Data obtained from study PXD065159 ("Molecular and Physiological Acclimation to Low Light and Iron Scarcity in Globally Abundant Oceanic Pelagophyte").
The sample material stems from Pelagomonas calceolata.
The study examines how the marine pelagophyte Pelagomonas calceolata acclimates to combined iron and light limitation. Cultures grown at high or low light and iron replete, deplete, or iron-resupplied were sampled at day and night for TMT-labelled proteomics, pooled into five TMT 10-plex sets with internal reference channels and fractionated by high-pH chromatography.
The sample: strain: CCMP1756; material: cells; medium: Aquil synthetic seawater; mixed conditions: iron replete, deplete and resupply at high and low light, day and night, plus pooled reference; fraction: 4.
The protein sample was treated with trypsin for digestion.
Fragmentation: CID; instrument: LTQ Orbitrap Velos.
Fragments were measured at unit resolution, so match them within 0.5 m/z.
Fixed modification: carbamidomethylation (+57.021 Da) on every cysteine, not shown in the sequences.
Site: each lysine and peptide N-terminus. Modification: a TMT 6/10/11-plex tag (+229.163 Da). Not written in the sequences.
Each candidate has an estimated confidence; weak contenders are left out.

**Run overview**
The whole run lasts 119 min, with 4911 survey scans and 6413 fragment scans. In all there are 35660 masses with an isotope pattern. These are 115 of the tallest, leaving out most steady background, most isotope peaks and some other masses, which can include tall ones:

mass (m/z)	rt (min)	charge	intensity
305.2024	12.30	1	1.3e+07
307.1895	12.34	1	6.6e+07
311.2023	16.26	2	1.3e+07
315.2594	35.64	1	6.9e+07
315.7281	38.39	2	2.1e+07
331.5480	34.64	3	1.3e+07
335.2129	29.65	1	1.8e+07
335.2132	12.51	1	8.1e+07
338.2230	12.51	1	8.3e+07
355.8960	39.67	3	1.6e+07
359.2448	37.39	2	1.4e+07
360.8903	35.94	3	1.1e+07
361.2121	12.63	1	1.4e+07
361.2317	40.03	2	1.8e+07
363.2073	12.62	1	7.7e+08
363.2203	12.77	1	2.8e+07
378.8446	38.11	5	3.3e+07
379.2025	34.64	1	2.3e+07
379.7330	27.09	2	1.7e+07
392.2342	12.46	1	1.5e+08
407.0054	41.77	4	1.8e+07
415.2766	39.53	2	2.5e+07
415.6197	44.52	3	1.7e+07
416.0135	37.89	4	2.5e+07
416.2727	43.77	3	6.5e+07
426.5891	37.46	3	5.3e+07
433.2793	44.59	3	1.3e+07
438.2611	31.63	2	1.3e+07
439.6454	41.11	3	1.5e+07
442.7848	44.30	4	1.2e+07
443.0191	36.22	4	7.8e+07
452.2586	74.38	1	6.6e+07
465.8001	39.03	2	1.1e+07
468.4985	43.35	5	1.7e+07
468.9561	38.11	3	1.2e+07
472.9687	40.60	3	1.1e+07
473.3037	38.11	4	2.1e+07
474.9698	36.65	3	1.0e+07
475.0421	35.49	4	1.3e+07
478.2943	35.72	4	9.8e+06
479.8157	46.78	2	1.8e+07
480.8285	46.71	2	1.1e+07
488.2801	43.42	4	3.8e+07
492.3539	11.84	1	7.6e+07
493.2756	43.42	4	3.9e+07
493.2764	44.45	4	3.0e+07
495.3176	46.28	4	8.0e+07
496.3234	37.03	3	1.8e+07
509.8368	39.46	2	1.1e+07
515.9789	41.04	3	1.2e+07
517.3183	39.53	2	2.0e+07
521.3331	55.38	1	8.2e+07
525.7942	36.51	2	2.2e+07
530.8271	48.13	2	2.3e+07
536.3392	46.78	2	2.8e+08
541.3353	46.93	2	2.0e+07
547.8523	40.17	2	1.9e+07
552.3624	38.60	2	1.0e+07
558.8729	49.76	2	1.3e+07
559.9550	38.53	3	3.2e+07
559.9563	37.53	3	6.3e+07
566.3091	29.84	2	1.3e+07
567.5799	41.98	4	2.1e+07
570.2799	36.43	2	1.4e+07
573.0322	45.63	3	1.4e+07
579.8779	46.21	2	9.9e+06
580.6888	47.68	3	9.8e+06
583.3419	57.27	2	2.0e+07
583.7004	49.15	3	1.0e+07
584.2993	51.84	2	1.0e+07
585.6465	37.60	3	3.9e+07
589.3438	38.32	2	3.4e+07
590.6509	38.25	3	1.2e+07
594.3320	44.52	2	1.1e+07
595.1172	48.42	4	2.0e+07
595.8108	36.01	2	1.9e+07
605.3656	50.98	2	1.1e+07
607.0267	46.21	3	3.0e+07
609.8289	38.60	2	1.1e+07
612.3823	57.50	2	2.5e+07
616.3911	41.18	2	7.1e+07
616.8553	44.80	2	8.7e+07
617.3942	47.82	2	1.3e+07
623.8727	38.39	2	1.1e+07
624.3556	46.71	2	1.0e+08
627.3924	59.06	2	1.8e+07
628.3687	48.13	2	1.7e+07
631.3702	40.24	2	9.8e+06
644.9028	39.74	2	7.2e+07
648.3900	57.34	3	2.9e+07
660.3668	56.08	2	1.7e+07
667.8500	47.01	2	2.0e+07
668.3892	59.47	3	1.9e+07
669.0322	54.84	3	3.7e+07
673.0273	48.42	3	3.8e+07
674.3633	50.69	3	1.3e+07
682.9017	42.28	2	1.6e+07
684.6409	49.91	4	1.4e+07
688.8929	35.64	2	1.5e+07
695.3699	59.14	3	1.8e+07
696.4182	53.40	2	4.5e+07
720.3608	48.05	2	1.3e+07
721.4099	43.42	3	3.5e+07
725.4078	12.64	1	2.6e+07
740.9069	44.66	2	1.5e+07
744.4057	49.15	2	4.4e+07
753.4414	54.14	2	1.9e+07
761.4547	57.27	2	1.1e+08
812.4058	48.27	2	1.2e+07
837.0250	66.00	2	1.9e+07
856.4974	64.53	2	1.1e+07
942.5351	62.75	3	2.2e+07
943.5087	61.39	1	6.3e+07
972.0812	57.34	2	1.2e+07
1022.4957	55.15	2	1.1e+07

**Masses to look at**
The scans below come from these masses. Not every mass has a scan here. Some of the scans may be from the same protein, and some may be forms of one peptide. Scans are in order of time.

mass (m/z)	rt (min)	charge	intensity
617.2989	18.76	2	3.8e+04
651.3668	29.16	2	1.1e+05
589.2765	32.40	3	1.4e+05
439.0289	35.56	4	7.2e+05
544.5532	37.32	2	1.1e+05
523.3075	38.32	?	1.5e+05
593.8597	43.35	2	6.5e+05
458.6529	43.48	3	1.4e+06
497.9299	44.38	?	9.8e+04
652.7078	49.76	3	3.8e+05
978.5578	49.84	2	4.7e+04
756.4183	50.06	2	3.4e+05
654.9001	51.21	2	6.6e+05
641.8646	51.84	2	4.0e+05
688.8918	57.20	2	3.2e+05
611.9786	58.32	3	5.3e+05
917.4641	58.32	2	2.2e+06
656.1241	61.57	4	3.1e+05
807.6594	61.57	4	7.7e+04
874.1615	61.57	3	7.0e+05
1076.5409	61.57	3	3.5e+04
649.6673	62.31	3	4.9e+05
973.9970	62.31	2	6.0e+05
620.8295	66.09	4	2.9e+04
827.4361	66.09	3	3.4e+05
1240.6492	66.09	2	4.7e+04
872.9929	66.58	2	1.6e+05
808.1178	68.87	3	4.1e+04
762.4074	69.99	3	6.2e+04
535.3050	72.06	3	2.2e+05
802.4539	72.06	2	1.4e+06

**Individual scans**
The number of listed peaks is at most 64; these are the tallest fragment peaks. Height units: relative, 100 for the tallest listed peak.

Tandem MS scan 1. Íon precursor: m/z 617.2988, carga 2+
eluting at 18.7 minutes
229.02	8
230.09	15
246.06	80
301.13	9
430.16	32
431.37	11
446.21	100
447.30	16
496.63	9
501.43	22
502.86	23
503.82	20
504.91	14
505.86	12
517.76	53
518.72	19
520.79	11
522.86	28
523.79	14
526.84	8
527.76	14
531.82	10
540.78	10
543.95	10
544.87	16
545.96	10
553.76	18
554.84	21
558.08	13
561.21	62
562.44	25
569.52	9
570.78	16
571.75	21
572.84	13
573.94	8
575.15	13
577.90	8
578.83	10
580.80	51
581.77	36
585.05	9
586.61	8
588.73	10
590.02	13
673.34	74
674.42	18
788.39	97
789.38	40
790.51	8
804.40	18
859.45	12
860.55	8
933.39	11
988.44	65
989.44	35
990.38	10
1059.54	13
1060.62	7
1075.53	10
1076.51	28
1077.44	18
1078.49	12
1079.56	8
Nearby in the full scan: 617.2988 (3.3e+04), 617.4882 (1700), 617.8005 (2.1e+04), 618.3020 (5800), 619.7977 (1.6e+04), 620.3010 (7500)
Labelled peaks: 446.21 y(4), 788.39 b(6), 246.06 y(2), 673.34 b(5), 988.44 b(8), 561.21 y(5), 789.38 b(6) M+1, 989.44 b(8) M+1, 430.16 b(2), 501.43 b(3), 804.40 y(8), 674.42 b(5) M+1, 447.30 y(4) M+1, 1059.54 b(9), 859.45 b(7), 933.39 y(9), 301.13 b(1), 229.02 y(2)-NH3, 860.55 b(7) M+1, 1060.62 b(9) M+1
Sequence: AEAGDDAEAR (very strong, 99%)
Source protein: Anaphase-promoting complex subunit 7 (PCAL00307_LOCUS20582, A0A7S4A689)

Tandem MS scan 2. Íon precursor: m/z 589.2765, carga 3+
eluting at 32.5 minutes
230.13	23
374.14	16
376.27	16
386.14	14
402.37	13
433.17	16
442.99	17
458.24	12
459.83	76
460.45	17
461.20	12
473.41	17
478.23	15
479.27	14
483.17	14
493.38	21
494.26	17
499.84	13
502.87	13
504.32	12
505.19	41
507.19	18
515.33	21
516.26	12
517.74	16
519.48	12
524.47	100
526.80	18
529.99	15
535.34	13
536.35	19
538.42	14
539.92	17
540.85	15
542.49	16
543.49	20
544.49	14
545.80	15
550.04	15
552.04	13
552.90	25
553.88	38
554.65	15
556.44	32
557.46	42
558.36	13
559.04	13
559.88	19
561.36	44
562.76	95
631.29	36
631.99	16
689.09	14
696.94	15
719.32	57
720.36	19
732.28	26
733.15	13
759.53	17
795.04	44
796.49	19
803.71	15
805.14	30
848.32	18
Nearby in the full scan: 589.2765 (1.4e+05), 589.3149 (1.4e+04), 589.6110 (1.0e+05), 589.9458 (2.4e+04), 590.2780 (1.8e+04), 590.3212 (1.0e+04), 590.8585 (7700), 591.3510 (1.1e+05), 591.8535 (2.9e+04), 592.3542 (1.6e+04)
Labelled peaks: 524.47 y(8)²⁺, 459.83 y(7)²⁺ or y(11)³⁺, 719.32 b(4), 505.19 b(2), 631.29 y(10)²⁺, 732.28 b(10)²⁺, 796.49 b(11)²⁺, 720.36 b(4) M+1, 848.32 b(5), 473.41 y(4), 374.14 y(3), 696.94 b(9)²⁺, 689.09 y(11)²⁺
Sequence: CDVDECREVAQR (strong, 90%)
Source protein: Thioredoxin domain-containing protein (PECAL_4P24750, A0A8J2SVH7)

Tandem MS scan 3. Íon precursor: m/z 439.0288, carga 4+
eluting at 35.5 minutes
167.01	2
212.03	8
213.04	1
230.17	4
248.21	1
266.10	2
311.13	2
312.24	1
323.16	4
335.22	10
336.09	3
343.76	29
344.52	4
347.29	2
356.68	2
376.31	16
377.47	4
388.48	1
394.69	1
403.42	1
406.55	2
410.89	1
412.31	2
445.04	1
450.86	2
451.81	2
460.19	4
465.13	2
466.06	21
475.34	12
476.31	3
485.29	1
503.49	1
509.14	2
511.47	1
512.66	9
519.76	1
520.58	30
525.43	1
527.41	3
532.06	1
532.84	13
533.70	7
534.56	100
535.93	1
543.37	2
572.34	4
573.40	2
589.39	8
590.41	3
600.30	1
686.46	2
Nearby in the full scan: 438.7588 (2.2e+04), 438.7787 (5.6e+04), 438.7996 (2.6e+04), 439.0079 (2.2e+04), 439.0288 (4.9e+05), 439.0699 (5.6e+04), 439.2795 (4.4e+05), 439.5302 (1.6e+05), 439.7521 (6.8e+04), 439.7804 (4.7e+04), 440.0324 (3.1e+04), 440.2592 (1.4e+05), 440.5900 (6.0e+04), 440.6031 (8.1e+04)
Labelled peaks: 534.56 b(5)²⁺, 343.76 y(4)²⁺, 466.06 b(4)²⁺, 376.31 y(1), 475.34 y(2), 335.22 y(4)-NH3²⁺ or y(4)-H2O²⁺, 589.39 y(3), 460.19 b(2), 377.47 y(1) M+1, 572.34 y(3)-NH3, 476.31 y(2) M+1, 590.41 y(3) M+1, 686.46 y(4), 412.31 y(5)²⁺
Sequence: TEIKHPNVK (very strong, 99%)
Source protein: UBC core domain-containing protein (PECAL_2P08470, A0A8J2S8U3)

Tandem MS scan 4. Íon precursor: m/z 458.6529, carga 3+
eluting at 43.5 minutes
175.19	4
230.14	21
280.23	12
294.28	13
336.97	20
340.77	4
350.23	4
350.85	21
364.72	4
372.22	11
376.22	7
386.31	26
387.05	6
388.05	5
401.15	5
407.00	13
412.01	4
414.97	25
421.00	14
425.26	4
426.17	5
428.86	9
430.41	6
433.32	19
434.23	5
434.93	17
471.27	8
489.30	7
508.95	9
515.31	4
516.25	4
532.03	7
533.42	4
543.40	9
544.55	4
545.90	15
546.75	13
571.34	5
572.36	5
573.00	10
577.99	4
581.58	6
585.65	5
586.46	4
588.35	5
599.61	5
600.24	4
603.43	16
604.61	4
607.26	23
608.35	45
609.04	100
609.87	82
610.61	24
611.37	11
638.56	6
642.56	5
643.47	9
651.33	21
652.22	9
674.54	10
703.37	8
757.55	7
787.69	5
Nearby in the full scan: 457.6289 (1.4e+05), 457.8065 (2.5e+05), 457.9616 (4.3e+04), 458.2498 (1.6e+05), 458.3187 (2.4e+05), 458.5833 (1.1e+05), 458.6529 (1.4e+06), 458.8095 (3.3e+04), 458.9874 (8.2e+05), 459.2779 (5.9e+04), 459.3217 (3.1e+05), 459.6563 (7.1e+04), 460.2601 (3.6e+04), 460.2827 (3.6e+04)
Labelled peaks: 386.31 b(3)²⁺, 414.97 b(4)²⁺, 350.85 b(2)²⁺, 433.32 y(2), 603.43 y(4), 294.28 b(1)²⁺, 674.54 y(5), 376.22 y(1), 434.23 y(2) M+1, 787.69 y(6), 604.61 y(4) M+1
Sequence: KLAGIGK (very strong, 99%)
Source protein: PARP-type domain-containing protein (PECAL_1P32230, A0A8J2WV09)

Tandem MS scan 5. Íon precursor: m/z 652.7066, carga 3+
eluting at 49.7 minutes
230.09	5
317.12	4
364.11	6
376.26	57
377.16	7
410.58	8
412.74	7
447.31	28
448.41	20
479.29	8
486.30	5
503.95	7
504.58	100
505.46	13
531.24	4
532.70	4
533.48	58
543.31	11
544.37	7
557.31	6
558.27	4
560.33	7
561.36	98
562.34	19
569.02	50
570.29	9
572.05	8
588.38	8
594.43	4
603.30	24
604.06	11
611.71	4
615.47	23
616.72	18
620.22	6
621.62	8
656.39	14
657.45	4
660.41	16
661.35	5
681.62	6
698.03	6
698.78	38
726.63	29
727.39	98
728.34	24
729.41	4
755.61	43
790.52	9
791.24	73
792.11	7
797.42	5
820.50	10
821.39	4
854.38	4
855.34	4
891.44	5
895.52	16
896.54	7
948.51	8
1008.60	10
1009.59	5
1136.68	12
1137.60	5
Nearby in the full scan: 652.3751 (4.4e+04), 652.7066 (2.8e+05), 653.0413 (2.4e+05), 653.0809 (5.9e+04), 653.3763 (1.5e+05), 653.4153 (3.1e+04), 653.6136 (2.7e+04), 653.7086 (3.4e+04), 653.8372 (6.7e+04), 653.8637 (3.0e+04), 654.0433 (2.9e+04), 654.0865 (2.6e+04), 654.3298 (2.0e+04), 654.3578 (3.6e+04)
Labelled peaks: 504.58 b(10)²⁺ or y(3), 561.36 y(4), 727.39 b(7), 791.24 b(17)²⁺, 533.48 b(11)²⁺, 376.26 y(1), 569.02 b(12)²⁺, 755.61 b(16)²⁺, 698.78 b(14)²⁺, 447.31 y(2), 728.34 b(7) M+1, 615.47 y(11)²⁺, 562.34 y(4) M+1, 660.41 y(5), 895.52 b(9), 656.39 b(6), 1136.68 b(12), 543.31 y(4)-H2O, 1008.60 b(10), 820.50 y(6), 948.51 y(8), 377.16 y(1) M+1, 896.54 b(9) M+1, 557.31 b(5), 661.35 y(5) M+1, 1009.59 b(10) M+1, 891.44 y(7), 1137.60 b(12) M+1, 531.24 y(9)²⁺, 657.45 b(6) M+1, 821.39 y(6) M+1
Sequence: AGAGAVAPALGACVGGAK (very strong, 99%)
Source protein: Uncharacterized protein (PECAL_6P08020, A0A8J2X4N4)

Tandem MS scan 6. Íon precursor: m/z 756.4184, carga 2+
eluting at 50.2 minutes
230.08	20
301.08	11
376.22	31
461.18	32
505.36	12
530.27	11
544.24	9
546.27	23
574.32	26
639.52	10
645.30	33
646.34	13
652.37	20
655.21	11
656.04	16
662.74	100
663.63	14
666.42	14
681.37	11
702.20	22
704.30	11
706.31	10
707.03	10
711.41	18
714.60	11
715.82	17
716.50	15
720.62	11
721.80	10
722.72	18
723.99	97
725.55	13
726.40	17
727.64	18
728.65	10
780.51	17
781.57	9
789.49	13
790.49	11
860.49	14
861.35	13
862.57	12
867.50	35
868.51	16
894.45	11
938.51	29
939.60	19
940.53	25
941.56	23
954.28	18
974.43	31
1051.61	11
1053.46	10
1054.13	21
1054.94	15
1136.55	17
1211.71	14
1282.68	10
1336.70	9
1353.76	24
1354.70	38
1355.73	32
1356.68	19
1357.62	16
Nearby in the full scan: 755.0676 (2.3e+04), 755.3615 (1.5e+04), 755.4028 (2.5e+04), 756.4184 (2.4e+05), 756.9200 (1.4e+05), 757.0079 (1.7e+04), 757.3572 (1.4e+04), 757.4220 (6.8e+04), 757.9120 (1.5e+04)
Labelled peaks: 867.50 y(6), 645.30 b(4), 461.18 b(2), 376.22 y(1), 938.51 y(7), 574.32 b(3), 546.27 a(3), 652.37 y(3), 939.60 y(7) M+1, 1136.55 b(9), 780.51 y(5), 868.51 y(6) M+1, 1211.71 y(9), 860.49 b(7), 789.49 b(6), 646.34 b(4) M+1, 505.36 y(2), 1051.61 y(8), 301.08 b(1), 781.57 y(5) M+1
Sequence: ACLASGAFEK (very strong, 99%)
Source protein: N-acylneuraminate cytidylyltransferase (PECAL_1P03730, A0A8J2S6J3)

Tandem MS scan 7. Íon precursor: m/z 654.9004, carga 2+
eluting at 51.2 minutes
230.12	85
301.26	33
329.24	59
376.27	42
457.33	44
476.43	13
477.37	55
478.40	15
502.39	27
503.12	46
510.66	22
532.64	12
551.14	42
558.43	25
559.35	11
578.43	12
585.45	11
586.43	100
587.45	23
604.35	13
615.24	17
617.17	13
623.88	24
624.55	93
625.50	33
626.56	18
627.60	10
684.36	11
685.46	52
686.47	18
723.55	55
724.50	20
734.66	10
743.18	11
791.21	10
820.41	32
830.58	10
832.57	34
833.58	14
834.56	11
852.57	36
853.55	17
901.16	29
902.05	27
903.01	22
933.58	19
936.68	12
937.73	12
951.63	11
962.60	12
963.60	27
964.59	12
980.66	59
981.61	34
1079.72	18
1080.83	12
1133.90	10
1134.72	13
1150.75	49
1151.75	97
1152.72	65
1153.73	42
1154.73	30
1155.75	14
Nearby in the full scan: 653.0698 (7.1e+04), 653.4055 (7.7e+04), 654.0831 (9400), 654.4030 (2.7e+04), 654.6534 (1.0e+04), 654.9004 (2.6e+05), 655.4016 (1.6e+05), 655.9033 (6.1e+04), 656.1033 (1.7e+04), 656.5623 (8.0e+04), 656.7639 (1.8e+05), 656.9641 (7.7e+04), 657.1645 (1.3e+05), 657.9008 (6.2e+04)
Labelled peaks: 586.43 b(3), 624.55 y(3), 329.24 b(1), 980.66 y(6), 477.37 y(2), 723.55 y(4), 685.46 b(4), 457.33 b(2), 376.27 y(1), 852.57 y(5), 832.57 b(5), 981.61 y(6) M+1, 625.50 y(3) M+1, 301.26 a(1), 963.60 y(6)-NH3, 558.43 a(3), 587.45 b(3) M+1, 724.50 y(4) M+1, 933.58 b(6), 686.47 b(4) M+1, 853.55 y(5) M+1, 478.40 y(2) M+1, 833.58 b(5) M+1, 962.60 y(6)-H2O, 964.59 y(6)-NH3 M+1
Sequence: VQEVFTK (very strong, 99%)
Source protein: histidine kinase (PECAL_4P02870, A0A8J2SRY9)

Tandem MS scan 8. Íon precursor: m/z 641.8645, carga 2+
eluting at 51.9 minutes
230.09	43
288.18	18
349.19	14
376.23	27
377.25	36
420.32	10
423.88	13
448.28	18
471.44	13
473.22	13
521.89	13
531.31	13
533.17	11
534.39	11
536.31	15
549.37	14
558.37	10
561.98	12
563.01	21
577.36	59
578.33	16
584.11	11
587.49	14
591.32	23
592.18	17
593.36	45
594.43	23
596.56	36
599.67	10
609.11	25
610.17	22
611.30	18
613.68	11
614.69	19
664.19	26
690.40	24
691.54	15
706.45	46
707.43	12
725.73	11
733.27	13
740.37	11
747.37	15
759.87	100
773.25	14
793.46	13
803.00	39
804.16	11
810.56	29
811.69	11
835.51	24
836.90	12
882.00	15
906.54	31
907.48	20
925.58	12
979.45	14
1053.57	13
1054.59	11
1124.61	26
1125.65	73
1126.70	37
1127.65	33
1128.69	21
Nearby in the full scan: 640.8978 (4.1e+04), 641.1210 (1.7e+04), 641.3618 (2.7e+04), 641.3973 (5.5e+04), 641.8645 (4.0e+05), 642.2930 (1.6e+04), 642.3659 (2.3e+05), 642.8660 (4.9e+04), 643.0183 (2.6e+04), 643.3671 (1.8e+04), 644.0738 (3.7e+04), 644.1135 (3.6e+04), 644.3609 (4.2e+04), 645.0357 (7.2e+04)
Labelled peaks: 577.36 b(3), 706.45 y(4), 593.36 y(3), 377.25 b(1), 906.54 y(6), 376.23 y(1), 690.40 b(4), 835.51 y(5), 594.43 y(3) M+1, 448.28 b(2), 578.33 b(3) M+1, 747.37 b(5), 536.31 y(2), 349.19 a(1), 549.37 a(3), 707.43 y(4) M+1, 420.32 a(2)
Sequence: FAELGCK (very strong, 99%)
Source protein: NAD(P)-binding protein (PECAL_4P14180, A0A8J2SMZ9)

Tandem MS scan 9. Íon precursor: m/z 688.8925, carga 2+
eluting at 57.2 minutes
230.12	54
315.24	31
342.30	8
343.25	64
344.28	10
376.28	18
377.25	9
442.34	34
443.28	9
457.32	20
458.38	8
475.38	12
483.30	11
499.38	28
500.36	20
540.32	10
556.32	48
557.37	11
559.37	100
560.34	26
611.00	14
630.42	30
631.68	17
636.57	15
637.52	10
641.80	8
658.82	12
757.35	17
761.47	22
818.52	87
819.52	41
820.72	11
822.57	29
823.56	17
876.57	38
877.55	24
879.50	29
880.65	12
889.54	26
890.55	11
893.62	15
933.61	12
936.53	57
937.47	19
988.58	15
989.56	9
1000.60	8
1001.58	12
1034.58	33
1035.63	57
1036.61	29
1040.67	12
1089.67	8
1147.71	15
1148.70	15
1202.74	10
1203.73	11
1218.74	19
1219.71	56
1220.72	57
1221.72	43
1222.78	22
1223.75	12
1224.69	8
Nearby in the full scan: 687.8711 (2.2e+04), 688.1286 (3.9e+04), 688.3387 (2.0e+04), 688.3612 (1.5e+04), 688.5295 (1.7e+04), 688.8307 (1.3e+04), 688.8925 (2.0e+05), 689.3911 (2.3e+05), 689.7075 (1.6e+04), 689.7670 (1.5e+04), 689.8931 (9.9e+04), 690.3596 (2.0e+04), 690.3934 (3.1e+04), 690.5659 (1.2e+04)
Labelled peaks: 559.37 b(3), 818.52 y(7), 343.25 b(1), 819.52 y(7) M+1, 1034.58 y(9), 315.24 a(1), 630.42 b(4), 560.34 b(3) M+1, 889.54 b(6), 761.47 b(5), 988.58 b(7), 933.61 y(8), 890.55 b(6) M+1, 1202.74 b(9), 989.56 b(7) M+1, 1089.67 b(8)
Sequence: LTDAMQVTLR (very strong, 99%)
Source protein: EF-hand domain-containing protein (PECAL_1P13140, A0A8J2SFN3)

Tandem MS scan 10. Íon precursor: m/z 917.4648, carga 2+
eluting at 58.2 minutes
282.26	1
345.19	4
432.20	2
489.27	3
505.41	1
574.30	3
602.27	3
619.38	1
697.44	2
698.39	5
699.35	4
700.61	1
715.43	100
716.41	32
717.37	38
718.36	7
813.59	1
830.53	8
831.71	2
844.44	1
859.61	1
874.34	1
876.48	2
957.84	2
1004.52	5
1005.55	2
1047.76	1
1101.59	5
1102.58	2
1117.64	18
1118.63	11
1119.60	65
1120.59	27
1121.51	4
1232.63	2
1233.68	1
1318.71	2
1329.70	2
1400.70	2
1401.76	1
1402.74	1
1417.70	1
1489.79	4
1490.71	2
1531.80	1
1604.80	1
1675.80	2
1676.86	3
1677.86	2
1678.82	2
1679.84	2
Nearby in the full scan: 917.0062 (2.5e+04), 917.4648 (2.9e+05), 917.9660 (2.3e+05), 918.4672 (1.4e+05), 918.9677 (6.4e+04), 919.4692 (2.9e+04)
Labelled peaks: 715.43 y(6), 1119.60 b(9), 717.37 b(5), 716.41 y(6) M+1, 1120.59 b(9) M+1, 1117.64 y(10), 1118.63 y(10) M+1, 830.53 b(6) or y(7), 718.36 b(5) M+1, 698.39 y(6)-NH3, 1101.59 b(9)-H2O, 1489.79 y(14), 345.19 b(1), 602.27 b(4), 489.27 b(3), 574.30 a(4), 1490.71 y(14) M+1, 1232.63 y(11), 1400.70 b(12), 1102.58 b(9)-H2O M+1, 1329.70 b(11), 1531.80 b(13), 1401.76 b(12) M+1, 1233.68 y(11) M+1
Sequence: DSGLDLSSDPLAMQR (very strong, 99%)
Source protein: Chaperone DnaK (PECAL_4P13820, A0A8J2SSY5)

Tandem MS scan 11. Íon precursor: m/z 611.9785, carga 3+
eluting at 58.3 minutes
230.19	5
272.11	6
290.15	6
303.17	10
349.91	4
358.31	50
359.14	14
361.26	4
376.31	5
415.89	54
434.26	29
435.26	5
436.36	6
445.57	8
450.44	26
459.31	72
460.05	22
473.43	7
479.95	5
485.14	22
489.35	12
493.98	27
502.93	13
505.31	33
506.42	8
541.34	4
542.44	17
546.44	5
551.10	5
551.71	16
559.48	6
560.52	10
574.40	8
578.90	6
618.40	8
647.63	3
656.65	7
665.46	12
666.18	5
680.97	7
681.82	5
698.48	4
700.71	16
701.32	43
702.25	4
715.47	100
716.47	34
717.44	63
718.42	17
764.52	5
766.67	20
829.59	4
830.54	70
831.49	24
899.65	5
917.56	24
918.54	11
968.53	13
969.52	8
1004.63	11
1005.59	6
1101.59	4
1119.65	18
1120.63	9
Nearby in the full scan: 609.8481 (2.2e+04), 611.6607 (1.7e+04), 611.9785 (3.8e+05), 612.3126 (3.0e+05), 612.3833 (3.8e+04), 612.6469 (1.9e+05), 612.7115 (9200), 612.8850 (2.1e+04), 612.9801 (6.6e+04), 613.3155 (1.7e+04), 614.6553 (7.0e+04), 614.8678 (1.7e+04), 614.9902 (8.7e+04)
Same neutral mass as scan 10, in a different charge state and at about the same time. Recurring here: scan 10's b(3), b(5), b(9) and y(6).
Labelled peaks: 715.47 y(6), 459.31 y(8)²⁺ or b(7)²⁺, 830.54 y(7) or b(6), 717.44 b(5), 415.89 y(7)²⁺, 358.31 y(6)²⁺, 701.32 b(12)²⁺, 716.47 y(6) M+1, 505.31 y(4), 434.26 y(3), 493.98 b(8)-H2O²⁺ or y(9)-H2O²⁺, 450.44 b(7)-H2O²⁺ or y(8)-H2O²⁺, 917.56 y(8) or b(7), 766.67 b(13)²⁺, 1119.65 b(9), 718.42 b(5) M+1, 502.93 y(9)²⁺ or b(8)²⁺, 489.35 b(3), 665.46 b(11)²⁺, 1004.63 b(8) or y(9), 303.17 y(2), 560.52 b(9)²⁺, 1120.63 b(9) M+1, 506.42 y(4) M+1, 574.40 a(4), 618.40 y(5), 559.48 y(10)²⁺, 435.26 y(3) M+1, 698.48 y(6)-NH3, 1101.59 b(9)-H2O
Sequence: DSGLDLSSDPLAMQR (very strong, 99%)
Source protein: Chaperone DnaK (PECAL_4P13820, A0A8J2SSY5)

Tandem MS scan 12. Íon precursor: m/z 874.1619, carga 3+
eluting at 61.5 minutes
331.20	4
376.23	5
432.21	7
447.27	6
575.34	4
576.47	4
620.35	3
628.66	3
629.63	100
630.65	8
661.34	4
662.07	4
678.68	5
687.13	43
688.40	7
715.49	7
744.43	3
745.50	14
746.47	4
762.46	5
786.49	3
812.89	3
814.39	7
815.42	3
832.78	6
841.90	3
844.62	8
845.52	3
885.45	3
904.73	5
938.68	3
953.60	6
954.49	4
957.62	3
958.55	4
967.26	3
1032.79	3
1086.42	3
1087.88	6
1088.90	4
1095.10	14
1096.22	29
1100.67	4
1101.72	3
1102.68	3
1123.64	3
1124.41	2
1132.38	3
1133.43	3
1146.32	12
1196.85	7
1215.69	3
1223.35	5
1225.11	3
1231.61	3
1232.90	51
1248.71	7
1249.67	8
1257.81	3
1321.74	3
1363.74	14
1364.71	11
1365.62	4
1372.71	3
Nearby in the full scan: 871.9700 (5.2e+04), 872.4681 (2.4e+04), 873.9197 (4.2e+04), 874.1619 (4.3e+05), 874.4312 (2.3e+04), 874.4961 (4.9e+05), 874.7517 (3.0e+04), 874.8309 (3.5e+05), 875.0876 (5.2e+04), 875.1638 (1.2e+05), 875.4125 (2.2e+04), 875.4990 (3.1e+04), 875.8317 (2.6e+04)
Labelled peaks: 629.63 y(10)²⁺, 687.13 y(11)²⁺, 1095.10 y(19)²⁺, 1363.74 b(11), 745.50 y(5), 1364.71 b(11) M+1, 844.62 y(6), 1248.71 b(10), 814.39 b(6), 688.40 y(4), 715.49 b(5), 432.21 b(2), 447.27 y(2), 953.60 y(16)²⁺, 376.23 y(1), 331.20 b(1), 575.34 y(3), 746.47 y(5) M+1, 815.42 b(6) M+1, 885.45 b(7), 957.62 y(7), 845.52 y(6) M+1, 1372.71 y(11), 1257.81 y(10), 744.43 y(12)²⁺, 938.68 b(16)²⁺
Sequence: TTPSVVAFTDDGSRLVGLQAK (very strong, 99%)
Source protein: Chaperone DnaK (PECAL_4P13820, A0A8J2SSY5)

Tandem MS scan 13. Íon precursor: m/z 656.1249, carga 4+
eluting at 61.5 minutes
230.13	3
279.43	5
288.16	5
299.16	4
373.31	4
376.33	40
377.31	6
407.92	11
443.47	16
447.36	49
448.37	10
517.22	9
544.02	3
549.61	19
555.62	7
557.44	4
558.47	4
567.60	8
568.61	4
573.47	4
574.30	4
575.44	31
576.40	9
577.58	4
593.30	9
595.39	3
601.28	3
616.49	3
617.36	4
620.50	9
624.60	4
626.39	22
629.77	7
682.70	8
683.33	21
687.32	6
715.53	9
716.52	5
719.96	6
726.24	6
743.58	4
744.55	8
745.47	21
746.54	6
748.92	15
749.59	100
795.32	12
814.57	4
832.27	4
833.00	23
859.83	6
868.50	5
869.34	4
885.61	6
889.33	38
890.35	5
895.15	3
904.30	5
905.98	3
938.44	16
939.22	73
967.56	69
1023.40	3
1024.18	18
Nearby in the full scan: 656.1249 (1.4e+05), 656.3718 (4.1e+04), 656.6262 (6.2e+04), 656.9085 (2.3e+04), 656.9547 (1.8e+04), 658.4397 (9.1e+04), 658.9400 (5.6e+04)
Labelled peaks: 447.36 y(2), 376.33 y(1), 889.33 b(15)²⁺, 575.44 y(3), 745.47 y(5), 443.47 b(7)²⁺, 938.44 b(16)²⁺, 795.32 y(13)²⁺, 407.92 b(6)²⁺, 448.37 y(2) M+1, 576.40 y(3) M+1, 620.50 y(10)-H2O²⁺, 715.53 b(5), 682.70 b(11)²⁺, 744.55 y(12)²⁺, 377.31 y(1) M+1, 746.54 y(5) M+1, 885.61 b(7), 716.52 b(5) M+1, 373.31 y(5)²⁺, 814.57 b(6), 616.49 b(4)
Sequence: TTPSVVAFTDDGSRLVGLQAK isolated at M+1 (very strong, 99%)
Source protein: Chaperone DnaK (PECAL_4P13820, A0A8J2SSY5)

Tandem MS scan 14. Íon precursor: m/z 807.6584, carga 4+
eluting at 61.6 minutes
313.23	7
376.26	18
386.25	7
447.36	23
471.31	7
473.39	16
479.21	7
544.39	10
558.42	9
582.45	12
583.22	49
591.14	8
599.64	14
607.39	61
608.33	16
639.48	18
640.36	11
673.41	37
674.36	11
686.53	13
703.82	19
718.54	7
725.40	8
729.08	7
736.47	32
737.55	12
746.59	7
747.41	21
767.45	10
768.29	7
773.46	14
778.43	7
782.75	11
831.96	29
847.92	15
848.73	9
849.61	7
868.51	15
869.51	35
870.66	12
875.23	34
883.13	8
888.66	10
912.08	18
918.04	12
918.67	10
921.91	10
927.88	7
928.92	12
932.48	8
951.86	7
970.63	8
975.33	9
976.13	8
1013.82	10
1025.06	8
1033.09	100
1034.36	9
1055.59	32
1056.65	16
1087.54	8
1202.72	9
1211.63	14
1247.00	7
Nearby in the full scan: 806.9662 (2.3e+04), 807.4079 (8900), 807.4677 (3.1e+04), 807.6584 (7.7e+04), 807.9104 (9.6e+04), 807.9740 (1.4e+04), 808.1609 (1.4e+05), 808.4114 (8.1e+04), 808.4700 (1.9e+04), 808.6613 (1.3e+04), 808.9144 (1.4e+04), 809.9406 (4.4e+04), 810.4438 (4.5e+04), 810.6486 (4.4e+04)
Labelled peaks: 607.39 y(3), 583.22 y(6)²⁺, 673.41 b(4), 869.51 b(6), 736.47 y(4), 1055.59 b(8), 447.36 y(2), 639.48 y(7)²⁺, 376.26 y(1), 912.08 b(15)²⁺, 608.33 y(3) M+1, 1056.65 b(8) M+1, 868.51 b(14)²⁺, 847.92 y(11)²⁺, 737.55 y(4) M+1, 870.66 b(6) M+1, 674.36 b(4) M+1, 767.45 b(12)²⁺, 544.39 b(3), 1013.82 y(14)²⁺, 725.40 y(15)³⁺, 718.54 y(4)-H2O, 1247.00 b(19)²⁺
Sequence: NAEEPVGEFSDEAMSQLKAECAK (very strong, 99%)
Source protein: DNA replication complex GINS protein PSF1 C-terminal domain-containing protein (PECAL_2P25960, A0A8J2SB85)

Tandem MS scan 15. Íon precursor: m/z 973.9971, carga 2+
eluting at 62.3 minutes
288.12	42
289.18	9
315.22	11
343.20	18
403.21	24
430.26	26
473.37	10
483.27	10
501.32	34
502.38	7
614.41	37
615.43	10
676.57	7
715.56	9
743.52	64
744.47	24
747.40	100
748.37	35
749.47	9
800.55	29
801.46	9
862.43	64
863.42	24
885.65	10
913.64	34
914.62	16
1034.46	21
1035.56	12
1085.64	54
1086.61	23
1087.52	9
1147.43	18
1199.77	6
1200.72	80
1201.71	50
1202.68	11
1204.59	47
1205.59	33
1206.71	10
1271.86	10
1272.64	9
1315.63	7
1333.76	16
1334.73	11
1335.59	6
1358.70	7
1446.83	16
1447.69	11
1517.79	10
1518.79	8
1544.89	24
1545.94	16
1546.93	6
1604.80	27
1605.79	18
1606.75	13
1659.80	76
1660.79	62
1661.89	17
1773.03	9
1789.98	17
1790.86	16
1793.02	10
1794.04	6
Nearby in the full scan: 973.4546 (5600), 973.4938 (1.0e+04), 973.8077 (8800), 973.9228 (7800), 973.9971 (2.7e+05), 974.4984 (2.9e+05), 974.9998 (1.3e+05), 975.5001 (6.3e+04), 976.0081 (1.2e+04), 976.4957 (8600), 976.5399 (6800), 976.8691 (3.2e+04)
Labelled peaks: 747.40 y(7), 1200.72 b(10), 1659.80 b(15), 862.43 y(8), 743.52 b(5), 1660.79 b(15) M+1, 1085.64 b(9), 1201.71 b(10) M+1, 1204.59 y(12), 288.12 y(2), 614.41 b(4), 748.37 y(7) M+1, 501.32 b(3), 913.64 b(7), 1205.59 y(12) M+1, 800.55 b(6), 1604.80 y(16), 430.26 b(2), 403.21 y(3), 744.47 b(5) M+1, 863.42 y(8) M+1, 1544.89 b(14), 1086.61 b(9) M+1, 1034.46 y(10), 1147.43 y(11), 1605.79 y(16) M+1, 343.20 b(1), 914.62 b(7) M+1, 1545.94 b(14) M+1, 1446.83 y(14), 1333.76 y(13), 1035.56 y(10) M+1, 1447.69 y(14) M+1, 315.22 a(1), 1334.73 y(13) M+1, 483.27 b(3)-H2O, 473.37 a(3), 885.65 a(7), 615.43 b(4) M+1, 1517.79 y(15), 801.46 b(6) M+1, 1773.03 b(16), 1518.79 y(15) M+1, 1358.70 b(12), 502.38 b(3) M+1, 1315.63 y(13)-H2O
Sequence: ISALEGLGDDASADDLR (very strong, 99%)
Source protein: Chaperone DnaK (PECAL_4P13820, A0A8J2SSY5)

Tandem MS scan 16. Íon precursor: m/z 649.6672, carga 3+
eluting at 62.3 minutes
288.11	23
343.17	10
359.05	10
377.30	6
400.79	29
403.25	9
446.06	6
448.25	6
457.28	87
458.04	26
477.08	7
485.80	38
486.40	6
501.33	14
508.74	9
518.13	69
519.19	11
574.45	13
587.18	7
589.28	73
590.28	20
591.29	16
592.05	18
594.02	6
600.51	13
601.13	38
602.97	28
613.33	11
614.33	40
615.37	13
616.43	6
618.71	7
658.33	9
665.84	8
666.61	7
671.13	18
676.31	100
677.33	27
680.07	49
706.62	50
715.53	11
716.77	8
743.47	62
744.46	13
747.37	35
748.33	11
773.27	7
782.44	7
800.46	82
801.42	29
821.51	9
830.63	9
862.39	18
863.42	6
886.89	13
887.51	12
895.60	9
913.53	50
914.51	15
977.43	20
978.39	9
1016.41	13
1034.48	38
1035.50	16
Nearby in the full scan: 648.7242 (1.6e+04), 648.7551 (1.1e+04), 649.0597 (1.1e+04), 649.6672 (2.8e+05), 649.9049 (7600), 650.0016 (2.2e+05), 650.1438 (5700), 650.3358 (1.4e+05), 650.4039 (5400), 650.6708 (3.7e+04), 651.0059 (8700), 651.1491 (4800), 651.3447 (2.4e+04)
Same neutral mass as scan 15, in a different charge state and at about the same time. The peaks in common include that scan's b(5), b(6), b(7), y(2), y(3), y(7), y(8) and y(10).
Labelled peaks: 676.31 y(6), 800.46 b(6), 589.28 y(5), 518.13 y(4) or y(10)²⁺, 743.47 b(5), 706.62 b(13)-H2O²⁺, 913.53 b(7), 680.07 b(12)²⁺, 614.33 b(4), 601.13 b(10)²⁺, 485.80 b(8)²⁺, 1034.48 y(10), 747.37 y(7), 801.42 b(6) M+1, 602.97 y(12)²⁺, 677.33 y(6) M+1, 288.11 y(2), 590.28 y(5) M+1, 977.43 y(9), 862.39 y(8), 592.05 b(10)-H2O²⁺, 1035.50 y(10) M+1, 914.51 b(7) M+1, 501.33 b(3), 1016.41 y(10)-H2O, 574.45 y(11)²⁺, 615.37 b(4) M+1, 744.46 b(5) M+1, 886.89 b(16)²⁺, 748.33 y(7) M+1, 343.17 b(1), 978.39 y(9) M+1, 403.25 y(3), 830.63 b(15)²⁺, 658.33 y(6)-H2O or y(13)-H2O²⁺, 821.51 b(15)-H2O²⁺, 508.74 y(10)-H2O²⁺, 895.60 b(7)-H2O, 782.44 b(6)-H2O, 863.42 y(8) M+1
Sequence: ISALEGLGDDASADDLR (very strong, 99%)
Source protein: Chaperone DnaK (PECAL_4P13820, A0A8J2SSY5)

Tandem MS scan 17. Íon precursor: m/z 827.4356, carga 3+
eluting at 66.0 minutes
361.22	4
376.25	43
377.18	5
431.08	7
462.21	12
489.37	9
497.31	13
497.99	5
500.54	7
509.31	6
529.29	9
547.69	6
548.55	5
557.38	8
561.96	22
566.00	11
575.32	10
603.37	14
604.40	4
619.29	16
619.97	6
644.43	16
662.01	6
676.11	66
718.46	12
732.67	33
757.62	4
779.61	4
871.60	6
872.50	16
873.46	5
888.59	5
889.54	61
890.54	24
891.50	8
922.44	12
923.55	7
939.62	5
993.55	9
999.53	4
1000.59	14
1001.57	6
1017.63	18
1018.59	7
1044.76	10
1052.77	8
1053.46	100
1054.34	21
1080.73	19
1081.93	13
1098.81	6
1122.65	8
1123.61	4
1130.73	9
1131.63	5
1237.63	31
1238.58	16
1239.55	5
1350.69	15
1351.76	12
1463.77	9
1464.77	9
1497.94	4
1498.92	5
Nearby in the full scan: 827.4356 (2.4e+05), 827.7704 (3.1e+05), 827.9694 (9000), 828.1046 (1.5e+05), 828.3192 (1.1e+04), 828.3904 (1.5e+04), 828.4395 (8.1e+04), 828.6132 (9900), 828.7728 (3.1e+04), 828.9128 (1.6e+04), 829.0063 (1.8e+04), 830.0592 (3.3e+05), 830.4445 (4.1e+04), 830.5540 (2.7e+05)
Labelled peaks: 1053.46 b(17)²⁺, 676.11 b(10)²⁺, 889.54 y(6), 376.25 y(1), 732.67 b(11)²⁺, 1237.63 b(9), 890.54 y(6) M+1, 561.96 b(8)²⁺, 1017.63 y(7), 1238.58 b(9) M+1, 644.43 b(4), 872.50 y(6)-NH3, 619.29 b(9)²⁺, 1350.69 b(10), 1000.59 y(7)-NH3, 603.37 y(3), 497.31 b(7)²⁺, 718.46 y(4), 922.44 b(6), 1351.76 b(10) M+1, 566.00 y(8)²⁺, 993.55 b(7), 1130.73 y(8), 489.37 y(2), 1463.77 b(11), 1464.77 b(11) M+1, 1122.65 b(8), 923.55 b(6) M+1, 1018.59 y(7) M+1, 509.31 y(7)²⁺, 1001.57 y(7)-NH3 M+1, 871.60 y(6)-H2O, 873.46 y(6)-NH3 M+1, 1131.63 y(8) M+1, 939.62 b(15)²⁺, 377.18 y(1) M+1, 1123.61 b(8) M+1, 604.40 y(3) M+1, 999.53 y(7)-H2O
Sequence: VSDLYDAEDIIQGNDNIK (very strong, 99%)
Source protein: Photosystem II 12 kDa extrinsic protein (PECAL_4P14060, A0A8J2SKL7)

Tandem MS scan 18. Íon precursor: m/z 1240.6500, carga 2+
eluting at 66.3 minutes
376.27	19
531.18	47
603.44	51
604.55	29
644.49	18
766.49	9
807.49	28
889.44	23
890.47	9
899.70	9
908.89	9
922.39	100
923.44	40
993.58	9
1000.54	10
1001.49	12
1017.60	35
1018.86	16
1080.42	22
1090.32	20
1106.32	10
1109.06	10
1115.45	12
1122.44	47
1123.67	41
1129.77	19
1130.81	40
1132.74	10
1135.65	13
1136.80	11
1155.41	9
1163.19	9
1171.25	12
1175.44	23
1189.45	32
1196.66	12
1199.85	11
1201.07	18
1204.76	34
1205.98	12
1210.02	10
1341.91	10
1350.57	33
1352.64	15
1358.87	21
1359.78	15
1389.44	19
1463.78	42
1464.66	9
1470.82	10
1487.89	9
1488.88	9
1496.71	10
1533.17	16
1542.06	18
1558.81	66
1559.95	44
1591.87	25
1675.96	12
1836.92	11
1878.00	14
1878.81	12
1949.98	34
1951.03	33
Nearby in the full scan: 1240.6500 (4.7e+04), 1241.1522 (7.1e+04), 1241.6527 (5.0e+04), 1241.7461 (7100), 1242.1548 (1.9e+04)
Same neutral mass as scan 17, in a different charge state and at about the same time. Recurring here: scan 17's b(8), b(10), b(11), y(1), y(3), y(6), y(7) and y(8).
Labelled peaks: 922.39 b(6), 1558.81 y(12), 603.44 y(3), 531.18 b(3), 1122.44 b(8), 1559.95 y(12) M+1, 1463.78 b(11), 1130.81 y(8), 923.44 b(6) M+1, 1017.60 y(7), 1949.98 y(15), 1951.03 y(15) M+1, 1350.57 b(10), 807.49 b(5), 1591.87 b(12), 889.44 y(6), 1358.87 y(10), 376.27 y(1), 644.49 b(4), 1359.78 y(10) M+1, 1878.00 b(15), 1878.81 b(15) M+1, 1836.92 y(14), 1470.82 y(11)-NH3, 1000.54 y(7)-NH3, 1487.89 y(11), 890.47 y(6) M+1, 1488.88 y(11) M+1, 993.58 b(7), 1464.66 b(11) M+1
Sequence: VSDLYDAEDIIQGNDNIK (very strong, 99%)
Source protein: Photosystem II 12 kDa extrinsic protein (PECAL_4P14060, A0A8J2SKL7)

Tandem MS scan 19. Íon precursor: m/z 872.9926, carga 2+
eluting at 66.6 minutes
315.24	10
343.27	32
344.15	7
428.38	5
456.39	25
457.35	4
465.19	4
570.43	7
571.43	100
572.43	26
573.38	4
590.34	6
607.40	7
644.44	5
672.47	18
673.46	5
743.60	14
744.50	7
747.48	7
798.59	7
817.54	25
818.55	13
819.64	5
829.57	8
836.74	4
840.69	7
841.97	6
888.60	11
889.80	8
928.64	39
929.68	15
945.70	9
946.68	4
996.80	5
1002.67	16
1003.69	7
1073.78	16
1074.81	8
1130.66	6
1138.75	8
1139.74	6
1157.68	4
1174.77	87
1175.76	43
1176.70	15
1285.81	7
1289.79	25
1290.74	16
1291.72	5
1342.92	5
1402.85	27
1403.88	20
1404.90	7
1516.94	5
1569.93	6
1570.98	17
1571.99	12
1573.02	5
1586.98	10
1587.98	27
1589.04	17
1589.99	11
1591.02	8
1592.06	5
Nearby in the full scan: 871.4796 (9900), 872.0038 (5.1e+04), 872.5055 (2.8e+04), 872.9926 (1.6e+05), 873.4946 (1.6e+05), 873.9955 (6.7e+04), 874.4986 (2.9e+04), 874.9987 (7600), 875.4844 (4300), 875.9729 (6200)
Labelled peaks: 571.43 b(3), 1174.77 y(11), 1175.76 y(11) M+1, 928.64 b(7), 343.27 b(1), 1402.85 y(13), 572.43 b(3) M+1, 1289.79 y(12), 817.54 y(7), 456.39 b(2), 1403.88 y(13) M+1, 672.47 b(4), 1570.98 b(13), 1073.78 y(10), 1002.67 y(9), 1290.74 y(12) M+1, 929.68 b(7) M+1, 743.60 b(5), 818.55 y(7) M+1, 1571.99 b(13) M+1, 888.60 y(8), 315.24 a(1), 1138.75 b(9), 1074.81 y(10) M+1, 829.57 a(6), 1003.69 y(9) M+1, 607.40 y(5), 744.50 b(5) M+1, 840.69 b(6)-NH3, 1285.81 b(10), 590.34 y(5)-NH3, 1139.74 b(9) M+1, 428.38 a(2), 673.46 b(4) M+1, 644.44 a(4), 1342.92 b(11), 1157.68 y(11)-NH3, 457.35 b(2) M+1
Sequence: LIDTANAPIFGIDR (very strong, 99%)
Source protein: histidine kinase (PECAL_4P02870, A0A8J2SRY9)

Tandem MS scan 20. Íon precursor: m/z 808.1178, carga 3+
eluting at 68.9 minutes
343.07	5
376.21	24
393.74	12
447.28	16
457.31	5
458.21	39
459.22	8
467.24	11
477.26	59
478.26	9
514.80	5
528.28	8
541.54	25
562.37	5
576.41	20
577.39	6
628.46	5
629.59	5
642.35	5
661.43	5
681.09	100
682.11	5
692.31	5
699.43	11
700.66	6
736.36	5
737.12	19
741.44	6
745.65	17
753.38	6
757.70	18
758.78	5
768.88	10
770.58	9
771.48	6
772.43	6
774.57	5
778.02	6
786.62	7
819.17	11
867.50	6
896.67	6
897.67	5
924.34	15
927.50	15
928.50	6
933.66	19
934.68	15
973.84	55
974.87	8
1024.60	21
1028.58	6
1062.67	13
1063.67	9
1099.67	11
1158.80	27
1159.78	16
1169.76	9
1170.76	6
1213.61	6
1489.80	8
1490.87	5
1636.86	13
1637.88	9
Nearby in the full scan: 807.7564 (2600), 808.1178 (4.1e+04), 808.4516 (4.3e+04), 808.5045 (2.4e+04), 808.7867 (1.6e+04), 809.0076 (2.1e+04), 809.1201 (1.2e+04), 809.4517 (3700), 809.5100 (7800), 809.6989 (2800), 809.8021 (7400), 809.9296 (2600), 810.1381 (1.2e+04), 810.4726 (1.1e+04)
Labelled peaks: 681.09 b(11)²⁺, 477.26 y(2), 973.84 b(16)²⁺, 541.54 b(9)-H2O²⁺, 376.21 y(1), 576.41 y(3), 933.66 y(6), 745.65 b(12)²⁺, 927.50 b(7), 924.34 b(15)²⁺, 1062.67 y(7), 1636.86 b(13), 393.74 y(5)²⁺, 699.43 b(5), 1099.67 b(9), 819.17 b(13)²⁺, 467.24 y(6)²⁺, 1637.88 b(13) M+1, 1063.67 y(7) M+1, 478.26 y(2) M+1, 770.58 a(6), 528.28 b(3), 1489.80 b(12), 786.62 y(5), 928.50 b(7) M+1, 577.39 y(3) M+1, 1028.58 b(8), 1213.61 b(10), 867.50 b(14)²⁺, 514.80 b(8)²⁺, 1490.87 b(12) M+1, 642.35 b(4), 736.36 b(12)-H2O²⁺
Sequence: NALNGVETANFEFPLVTK (very strong, 99%)
Source protein: histidine kinase (PECAL_4P02870, A0A8J2SRY9)

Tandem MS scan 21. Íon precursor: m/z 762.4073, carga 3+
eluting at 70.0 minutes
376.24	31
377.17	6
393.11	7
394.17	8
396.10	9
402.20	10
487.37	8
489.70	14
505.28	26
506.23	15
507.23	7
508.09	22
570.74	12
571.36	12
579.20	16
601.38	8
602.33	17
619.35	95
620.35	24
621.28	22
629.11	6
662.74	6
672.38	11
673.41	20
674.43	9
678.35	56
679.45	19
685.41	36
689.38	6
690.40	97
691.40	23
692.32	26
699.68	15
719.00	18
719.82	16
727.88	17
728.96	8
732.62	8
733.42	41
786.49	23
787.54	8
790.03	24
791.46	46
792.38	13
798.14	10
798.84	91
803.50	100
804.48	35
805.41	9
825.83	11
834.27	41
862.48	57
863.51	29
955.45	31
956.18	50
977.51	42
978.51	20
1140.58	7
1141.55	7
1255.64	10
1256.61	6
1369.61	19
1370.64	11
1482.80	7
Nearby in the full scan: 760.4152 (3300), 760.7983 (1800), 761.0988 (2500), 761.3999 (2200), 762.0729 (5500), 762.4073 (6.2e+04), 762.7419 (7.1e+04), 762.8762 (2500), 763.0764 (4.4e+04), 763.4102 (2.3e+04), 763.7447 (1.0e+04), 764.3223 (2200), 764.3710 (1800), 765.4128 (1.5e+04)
Labelled peaks: 803.50 y(5), 690.40 y(4), 619.35 y(3), 798.84 b(12)²⁺, 862.48 b(6), 678.35 b(4), 791.46 b(5), 977.51 b(7), 834.27 b(13)²⁺, 685.41 b(10)²⁺, 376.24 y(1), 955.45 b(15)²⁺, 863.51 b(6) M+1, 505.28 y(2), 620.35 y(3) M+1, 691.40 y(4) M+1, 786.49 y(5)-NH3, 673.41 y(4)-NH3, 978.51 b(7) M+1, 679.45 b(4) M+1, 1369.61 b(10), 602.33 y(3)-NH3, 579.20 b(3), 792.38 b(5) M+1, 570.74 b(8)²⁺, 672.38 y(4)-H2O, 1370.64 b(10) M+1, 1255.64 b(9), 402.20 y(5)²⁺, 674.43 y(4)-NH3 M+1, 487.37 y(2)-H2O, 601.38 y(3)-H2O, 787.54 y(5)-NH3 M+1, 393.11 b(1), 1482.80 b(11), 1140.58 b(8), 1256.61 b(9) M+1, 377.17 y(1) M+1
Sequence: YDAVLADYDNILANEK (very strong, 99%)
Source protein: Uncharacterized protein (PCAL00307_LOCUS3406, A0A7S3ZMG6)

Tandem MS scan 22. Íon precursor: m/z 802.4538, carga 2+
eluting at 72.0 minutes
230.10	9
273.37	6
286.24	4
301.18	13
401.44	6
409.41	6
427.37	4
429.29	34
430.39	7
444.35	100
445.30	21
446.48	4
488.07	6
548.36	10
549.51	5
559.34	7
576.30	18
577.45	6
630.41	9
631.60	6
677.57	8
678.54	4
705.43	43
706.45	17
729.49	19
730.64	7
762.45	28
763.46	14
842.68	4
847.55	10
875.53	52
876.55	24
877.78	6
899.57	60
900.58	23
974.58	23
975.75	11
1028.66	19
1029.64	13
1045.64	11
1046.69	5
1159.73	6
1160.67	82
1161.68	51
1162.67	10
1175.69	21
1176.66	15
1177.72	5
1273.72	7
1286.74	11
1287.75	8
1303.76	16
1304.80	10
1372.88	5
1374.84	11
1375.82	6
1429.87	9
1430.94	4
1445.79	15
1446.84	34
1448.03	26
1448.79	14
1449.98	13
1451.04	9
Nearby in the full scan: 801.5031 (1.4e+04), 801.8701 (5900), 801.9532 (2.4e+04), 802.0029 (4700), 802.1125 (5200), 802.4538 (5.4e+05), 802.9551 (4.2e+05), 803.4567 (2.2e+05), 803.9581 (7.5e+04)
Labelled peaks: 444.35 y(4), 1160.67 b(9), 899.57 y(9), 875.53 b(6), 1161.68 b(9) M+1, 705.43 b(4), 429.29 b(2), 762.45 b(5), 876.55 b(6) M+1, 900.58 y(9) M+1, 974.58 b(7), 1175.69 y(11), 445.30 y(4) M+1, 1028.66 y(10), 729.49 y(7), 576.30 b(3), 706.45 b(4) M+1, 1303.76 y(12), 1176.66 y(11) M+1, 763.46 b(5) M+1, 1029.64 y(10) M+1, 301.18 b(1), 1045.64 b(8), 1286.74 y(12)-NH3, 975.75 b(7) M+1, 548.36 a(3), 1304.80 y(12) M+1, 847.55 a(6), 1429.87 b(12), 630.41 y(6), 677.57 a(4), 1287.75 y(12)-NH3 M+1, 730.64 y(7) M+1, 430.39 b(2) M+1, 1273.72 b(10), 273.37 a(1), 577.45 b(3) M+1, 401.44 a(2), 1372.88 b(11), 1046.69 b(8) M+1, 842.68 y(8), 1430.94 b(12) M+1, 427.37 y(4)-NH3
Sequence: AQFEGIVADLVGR (very strong, 99%)
Source protein: Chaperone DnaK (PECAL_4P13820, A0A8J2SSY5)

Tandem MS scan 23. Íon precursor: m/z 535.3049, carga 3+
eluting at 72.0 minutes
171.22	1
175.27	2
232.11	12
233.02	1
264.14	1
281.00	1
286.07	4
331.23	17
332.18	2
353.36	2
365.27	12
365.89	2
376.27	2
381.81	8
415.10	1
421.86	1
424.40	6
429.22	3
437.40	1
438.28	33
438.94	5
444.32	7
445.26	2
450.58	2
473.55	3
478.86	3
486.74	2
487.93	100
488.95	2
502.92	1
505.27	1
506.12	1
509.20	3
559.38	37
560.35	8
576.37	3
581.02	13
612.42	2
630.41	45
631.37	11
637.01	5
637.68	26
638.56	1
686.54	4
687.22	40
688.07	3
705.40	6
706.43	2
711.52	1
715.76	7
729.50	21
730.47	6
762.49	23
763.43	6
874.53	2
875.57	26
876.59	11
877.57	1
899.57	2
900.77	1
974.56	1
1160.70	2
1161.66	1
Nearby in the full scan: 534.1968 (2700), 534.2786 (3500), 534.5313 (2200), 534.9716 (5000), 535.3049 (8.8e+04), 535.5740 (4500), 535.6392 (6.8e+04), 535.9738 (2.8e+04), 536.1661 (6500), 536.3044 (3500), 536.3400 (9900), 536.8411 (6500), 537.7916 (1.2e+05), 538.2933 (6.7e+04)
Same neutral mass as scan 22, in a different charge state and at about the same time. Shared peaks include that scan's b(5), b(6), b(7), b(9), y(4), y(6), y(7) and y(9).
Labelled peaks: 487.93 b(7)²⁺, 630.41 y(6), 687.22 b(11)²⁺, 559.38 y(5), 438.28 b(6)²⁺, 875.57 b(6), 637.68 b(10)²⁺, 762.49 b(5), 729.50 y(7), 331.23 y(3), 581.02 b(9)²⁺, 365.27 y(7)²⁺, 232.11 y(2), 631.37 y(6) M+1, 876.59 b(6) M+1, 560.35 y(5) M+1, 444.32 y(4), 763.43 b(5) M+1, 730.47 y(7) M+1, 705.40 b(4), 576.37 b(3), 478.86 b(7)-H2O²⁺, 353.36 b(4)²⁺, 612.42 y(6)-H2O, 445.26 y(4) M+1, 899.57 y(9), 706.43 b(4) M+1, 1160.70 b(9), 900.77 y(9) M+1, 1161.66 b(9) M+1, 974.56 b(7)
Sequence: AQFEGIVADLVGR (very strong, 99%)
Source protein: Chaperone DnaK (PECAL_4P13820, A0A8J2SSY5)

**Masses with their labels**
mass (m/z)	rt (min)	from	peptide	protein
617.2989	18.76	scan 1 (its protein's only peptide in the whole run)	AEAGDDAEAR	Anaphase-promoting complex subunit 7 (A0A7S4A689) (rests on one peptide)
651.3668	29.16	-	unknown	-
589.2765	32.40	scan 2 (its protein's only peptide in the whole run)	CDVDECREVAQR	Thioredoxin domain-containing protein (A0A8J2SVH7) (rests on one peptide)
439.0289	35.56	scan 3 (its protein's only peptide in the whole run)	TEIKHPNVK	UBC core domain-containing protein (A0A8J2S8U3) (rests on one peptide)
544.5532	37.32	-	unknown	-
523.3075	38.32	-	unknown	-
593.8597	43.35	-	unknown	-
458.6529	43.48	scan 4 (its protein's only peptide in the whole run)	KLAGIGK	PARP-type domain-containing protein (A0A8J2WV09) (rests on one peptide)
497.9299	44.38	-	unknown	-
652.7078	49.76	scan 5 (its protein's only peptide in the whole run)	AGAGAVAPALGACVGGAK	Uncharacterized protein (A0A8J2X4N4) (rests on one peptide)
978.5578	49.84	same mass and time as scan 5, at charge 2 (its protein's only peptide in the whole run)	AGAGAVAPALGACVGGAK	Uncharacterized protein (A0A8J2X4N4) (rests on one peptide)
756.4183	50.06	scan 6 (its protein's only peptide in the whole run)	ACLASGAFEK	N-acylneuraminate cytidylyltransferase (A0A8J2S6J3) (rests on one peptide)
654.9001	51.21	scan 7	VQEVFTK	histidine kinase (A0A8J2SRY9)
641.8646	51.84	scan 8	FAELGCK	NAD(P)-binding protein (A0A8J2SMZ9)
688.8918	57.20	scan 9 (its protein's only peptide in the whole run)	LTDAMQVTLR	EF-hand domain-containing protein (A0A8J2SFN3) (rests on one peptide)
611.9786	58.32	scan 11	DSGLDLSSDPLAMQR	Chaperone DnaK (A0A8J2SSY5)
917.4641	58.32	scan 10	DSGLDLSSDPLAMQR	Chaperone DnaK (A0A8J2SSY5)
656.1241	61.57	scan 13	TTPSVVAFTDDGSRLVGLQAK isolated at M+1	Chaperone DnaK (A0A8J2SSY5)
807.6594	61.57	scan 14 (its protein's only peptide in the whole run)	NAEEPVGEFSDEAMSQLKAECAK	DNA replication complex GINS protein PSF1 C-terminal domain-containing protein (A0A8J2SB85) (rests on one peptide)
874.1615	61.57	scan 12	TTPSVVAFTDDGSRLVGLQAK	Chaperone DnaK (A0A8J2SSY5)
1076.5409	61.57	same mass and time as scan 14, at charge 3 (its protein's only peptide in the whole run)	NAEEPVGEFSDEAMSQLKAECAK	DNA replication complex GINS protein PSF1 C-terminal domain-containing protein (A0A8J2SB85) (rests on one peptide)
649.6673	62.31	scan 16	ISALEGLGDDASADDLR	Chaperone DnaK (A0A8J2SSY5)
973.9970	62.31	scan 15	ISALEGLGDDASADDLR	Chaperone DnaK (A0A8J2SSY5)
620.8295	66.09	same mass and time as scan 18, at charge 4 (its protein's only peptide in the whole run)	VSDLYDAEDIIQGNDNIK	Photosystem II 12 kDa extrinsic protein (A0A8J2SKL7) (rests on one peptide)
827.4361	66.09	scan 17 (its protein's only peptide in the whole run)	VSDLYDAEDIIQGNDNIK	Photosystem II 12 kDa extrinsic protein (A0A8J2SKL7) (rests on one peptide)
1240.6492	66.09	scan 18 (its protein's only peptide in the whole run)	VSDLYDAEDIIQGNDNIK	Photosystem II 12 kDa extrinsic protein (A0A8J2SKL7) (rests on one peptide)
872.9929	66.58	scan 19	LIDTANAPIFGIDR	histidine kinase (A0A8J2SRY9)
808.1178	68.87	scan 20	NALNGVETANFEFPLVTK	histidine kinase (A0A8J2SRY9)
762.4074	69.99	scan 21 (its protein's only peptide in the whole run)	YDAVLADYDNILANEK	Uncharacterized protein (A0A7S3ZMG6) (rests on one peptide)
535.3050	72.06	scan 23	AQFEGIVADLVGR	Chaperone DnaK (A0A8J2SSY5)
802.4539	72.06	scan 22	AQFEGIVADLVGR	Chaperone DnaK (A0A8J2SSY5)

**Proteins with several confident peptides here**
- Scans 7, 19 and 20: 3 peptides of histidine kinase (PECAL_4P02870, A0A8J2SRY9). These scans cover residues 191-208, 305-311 and 734-747 of its 1961 residues.
- Scans 10, 11, 12, 13, 15, 16, 22 and 23: 4 peptides of Chaperone DnaK (PECAL_4P13820, A0A8J2SSY5). These scans cover residues 60-80, 270-284, 326-338 and 592-608 of its 660 residues.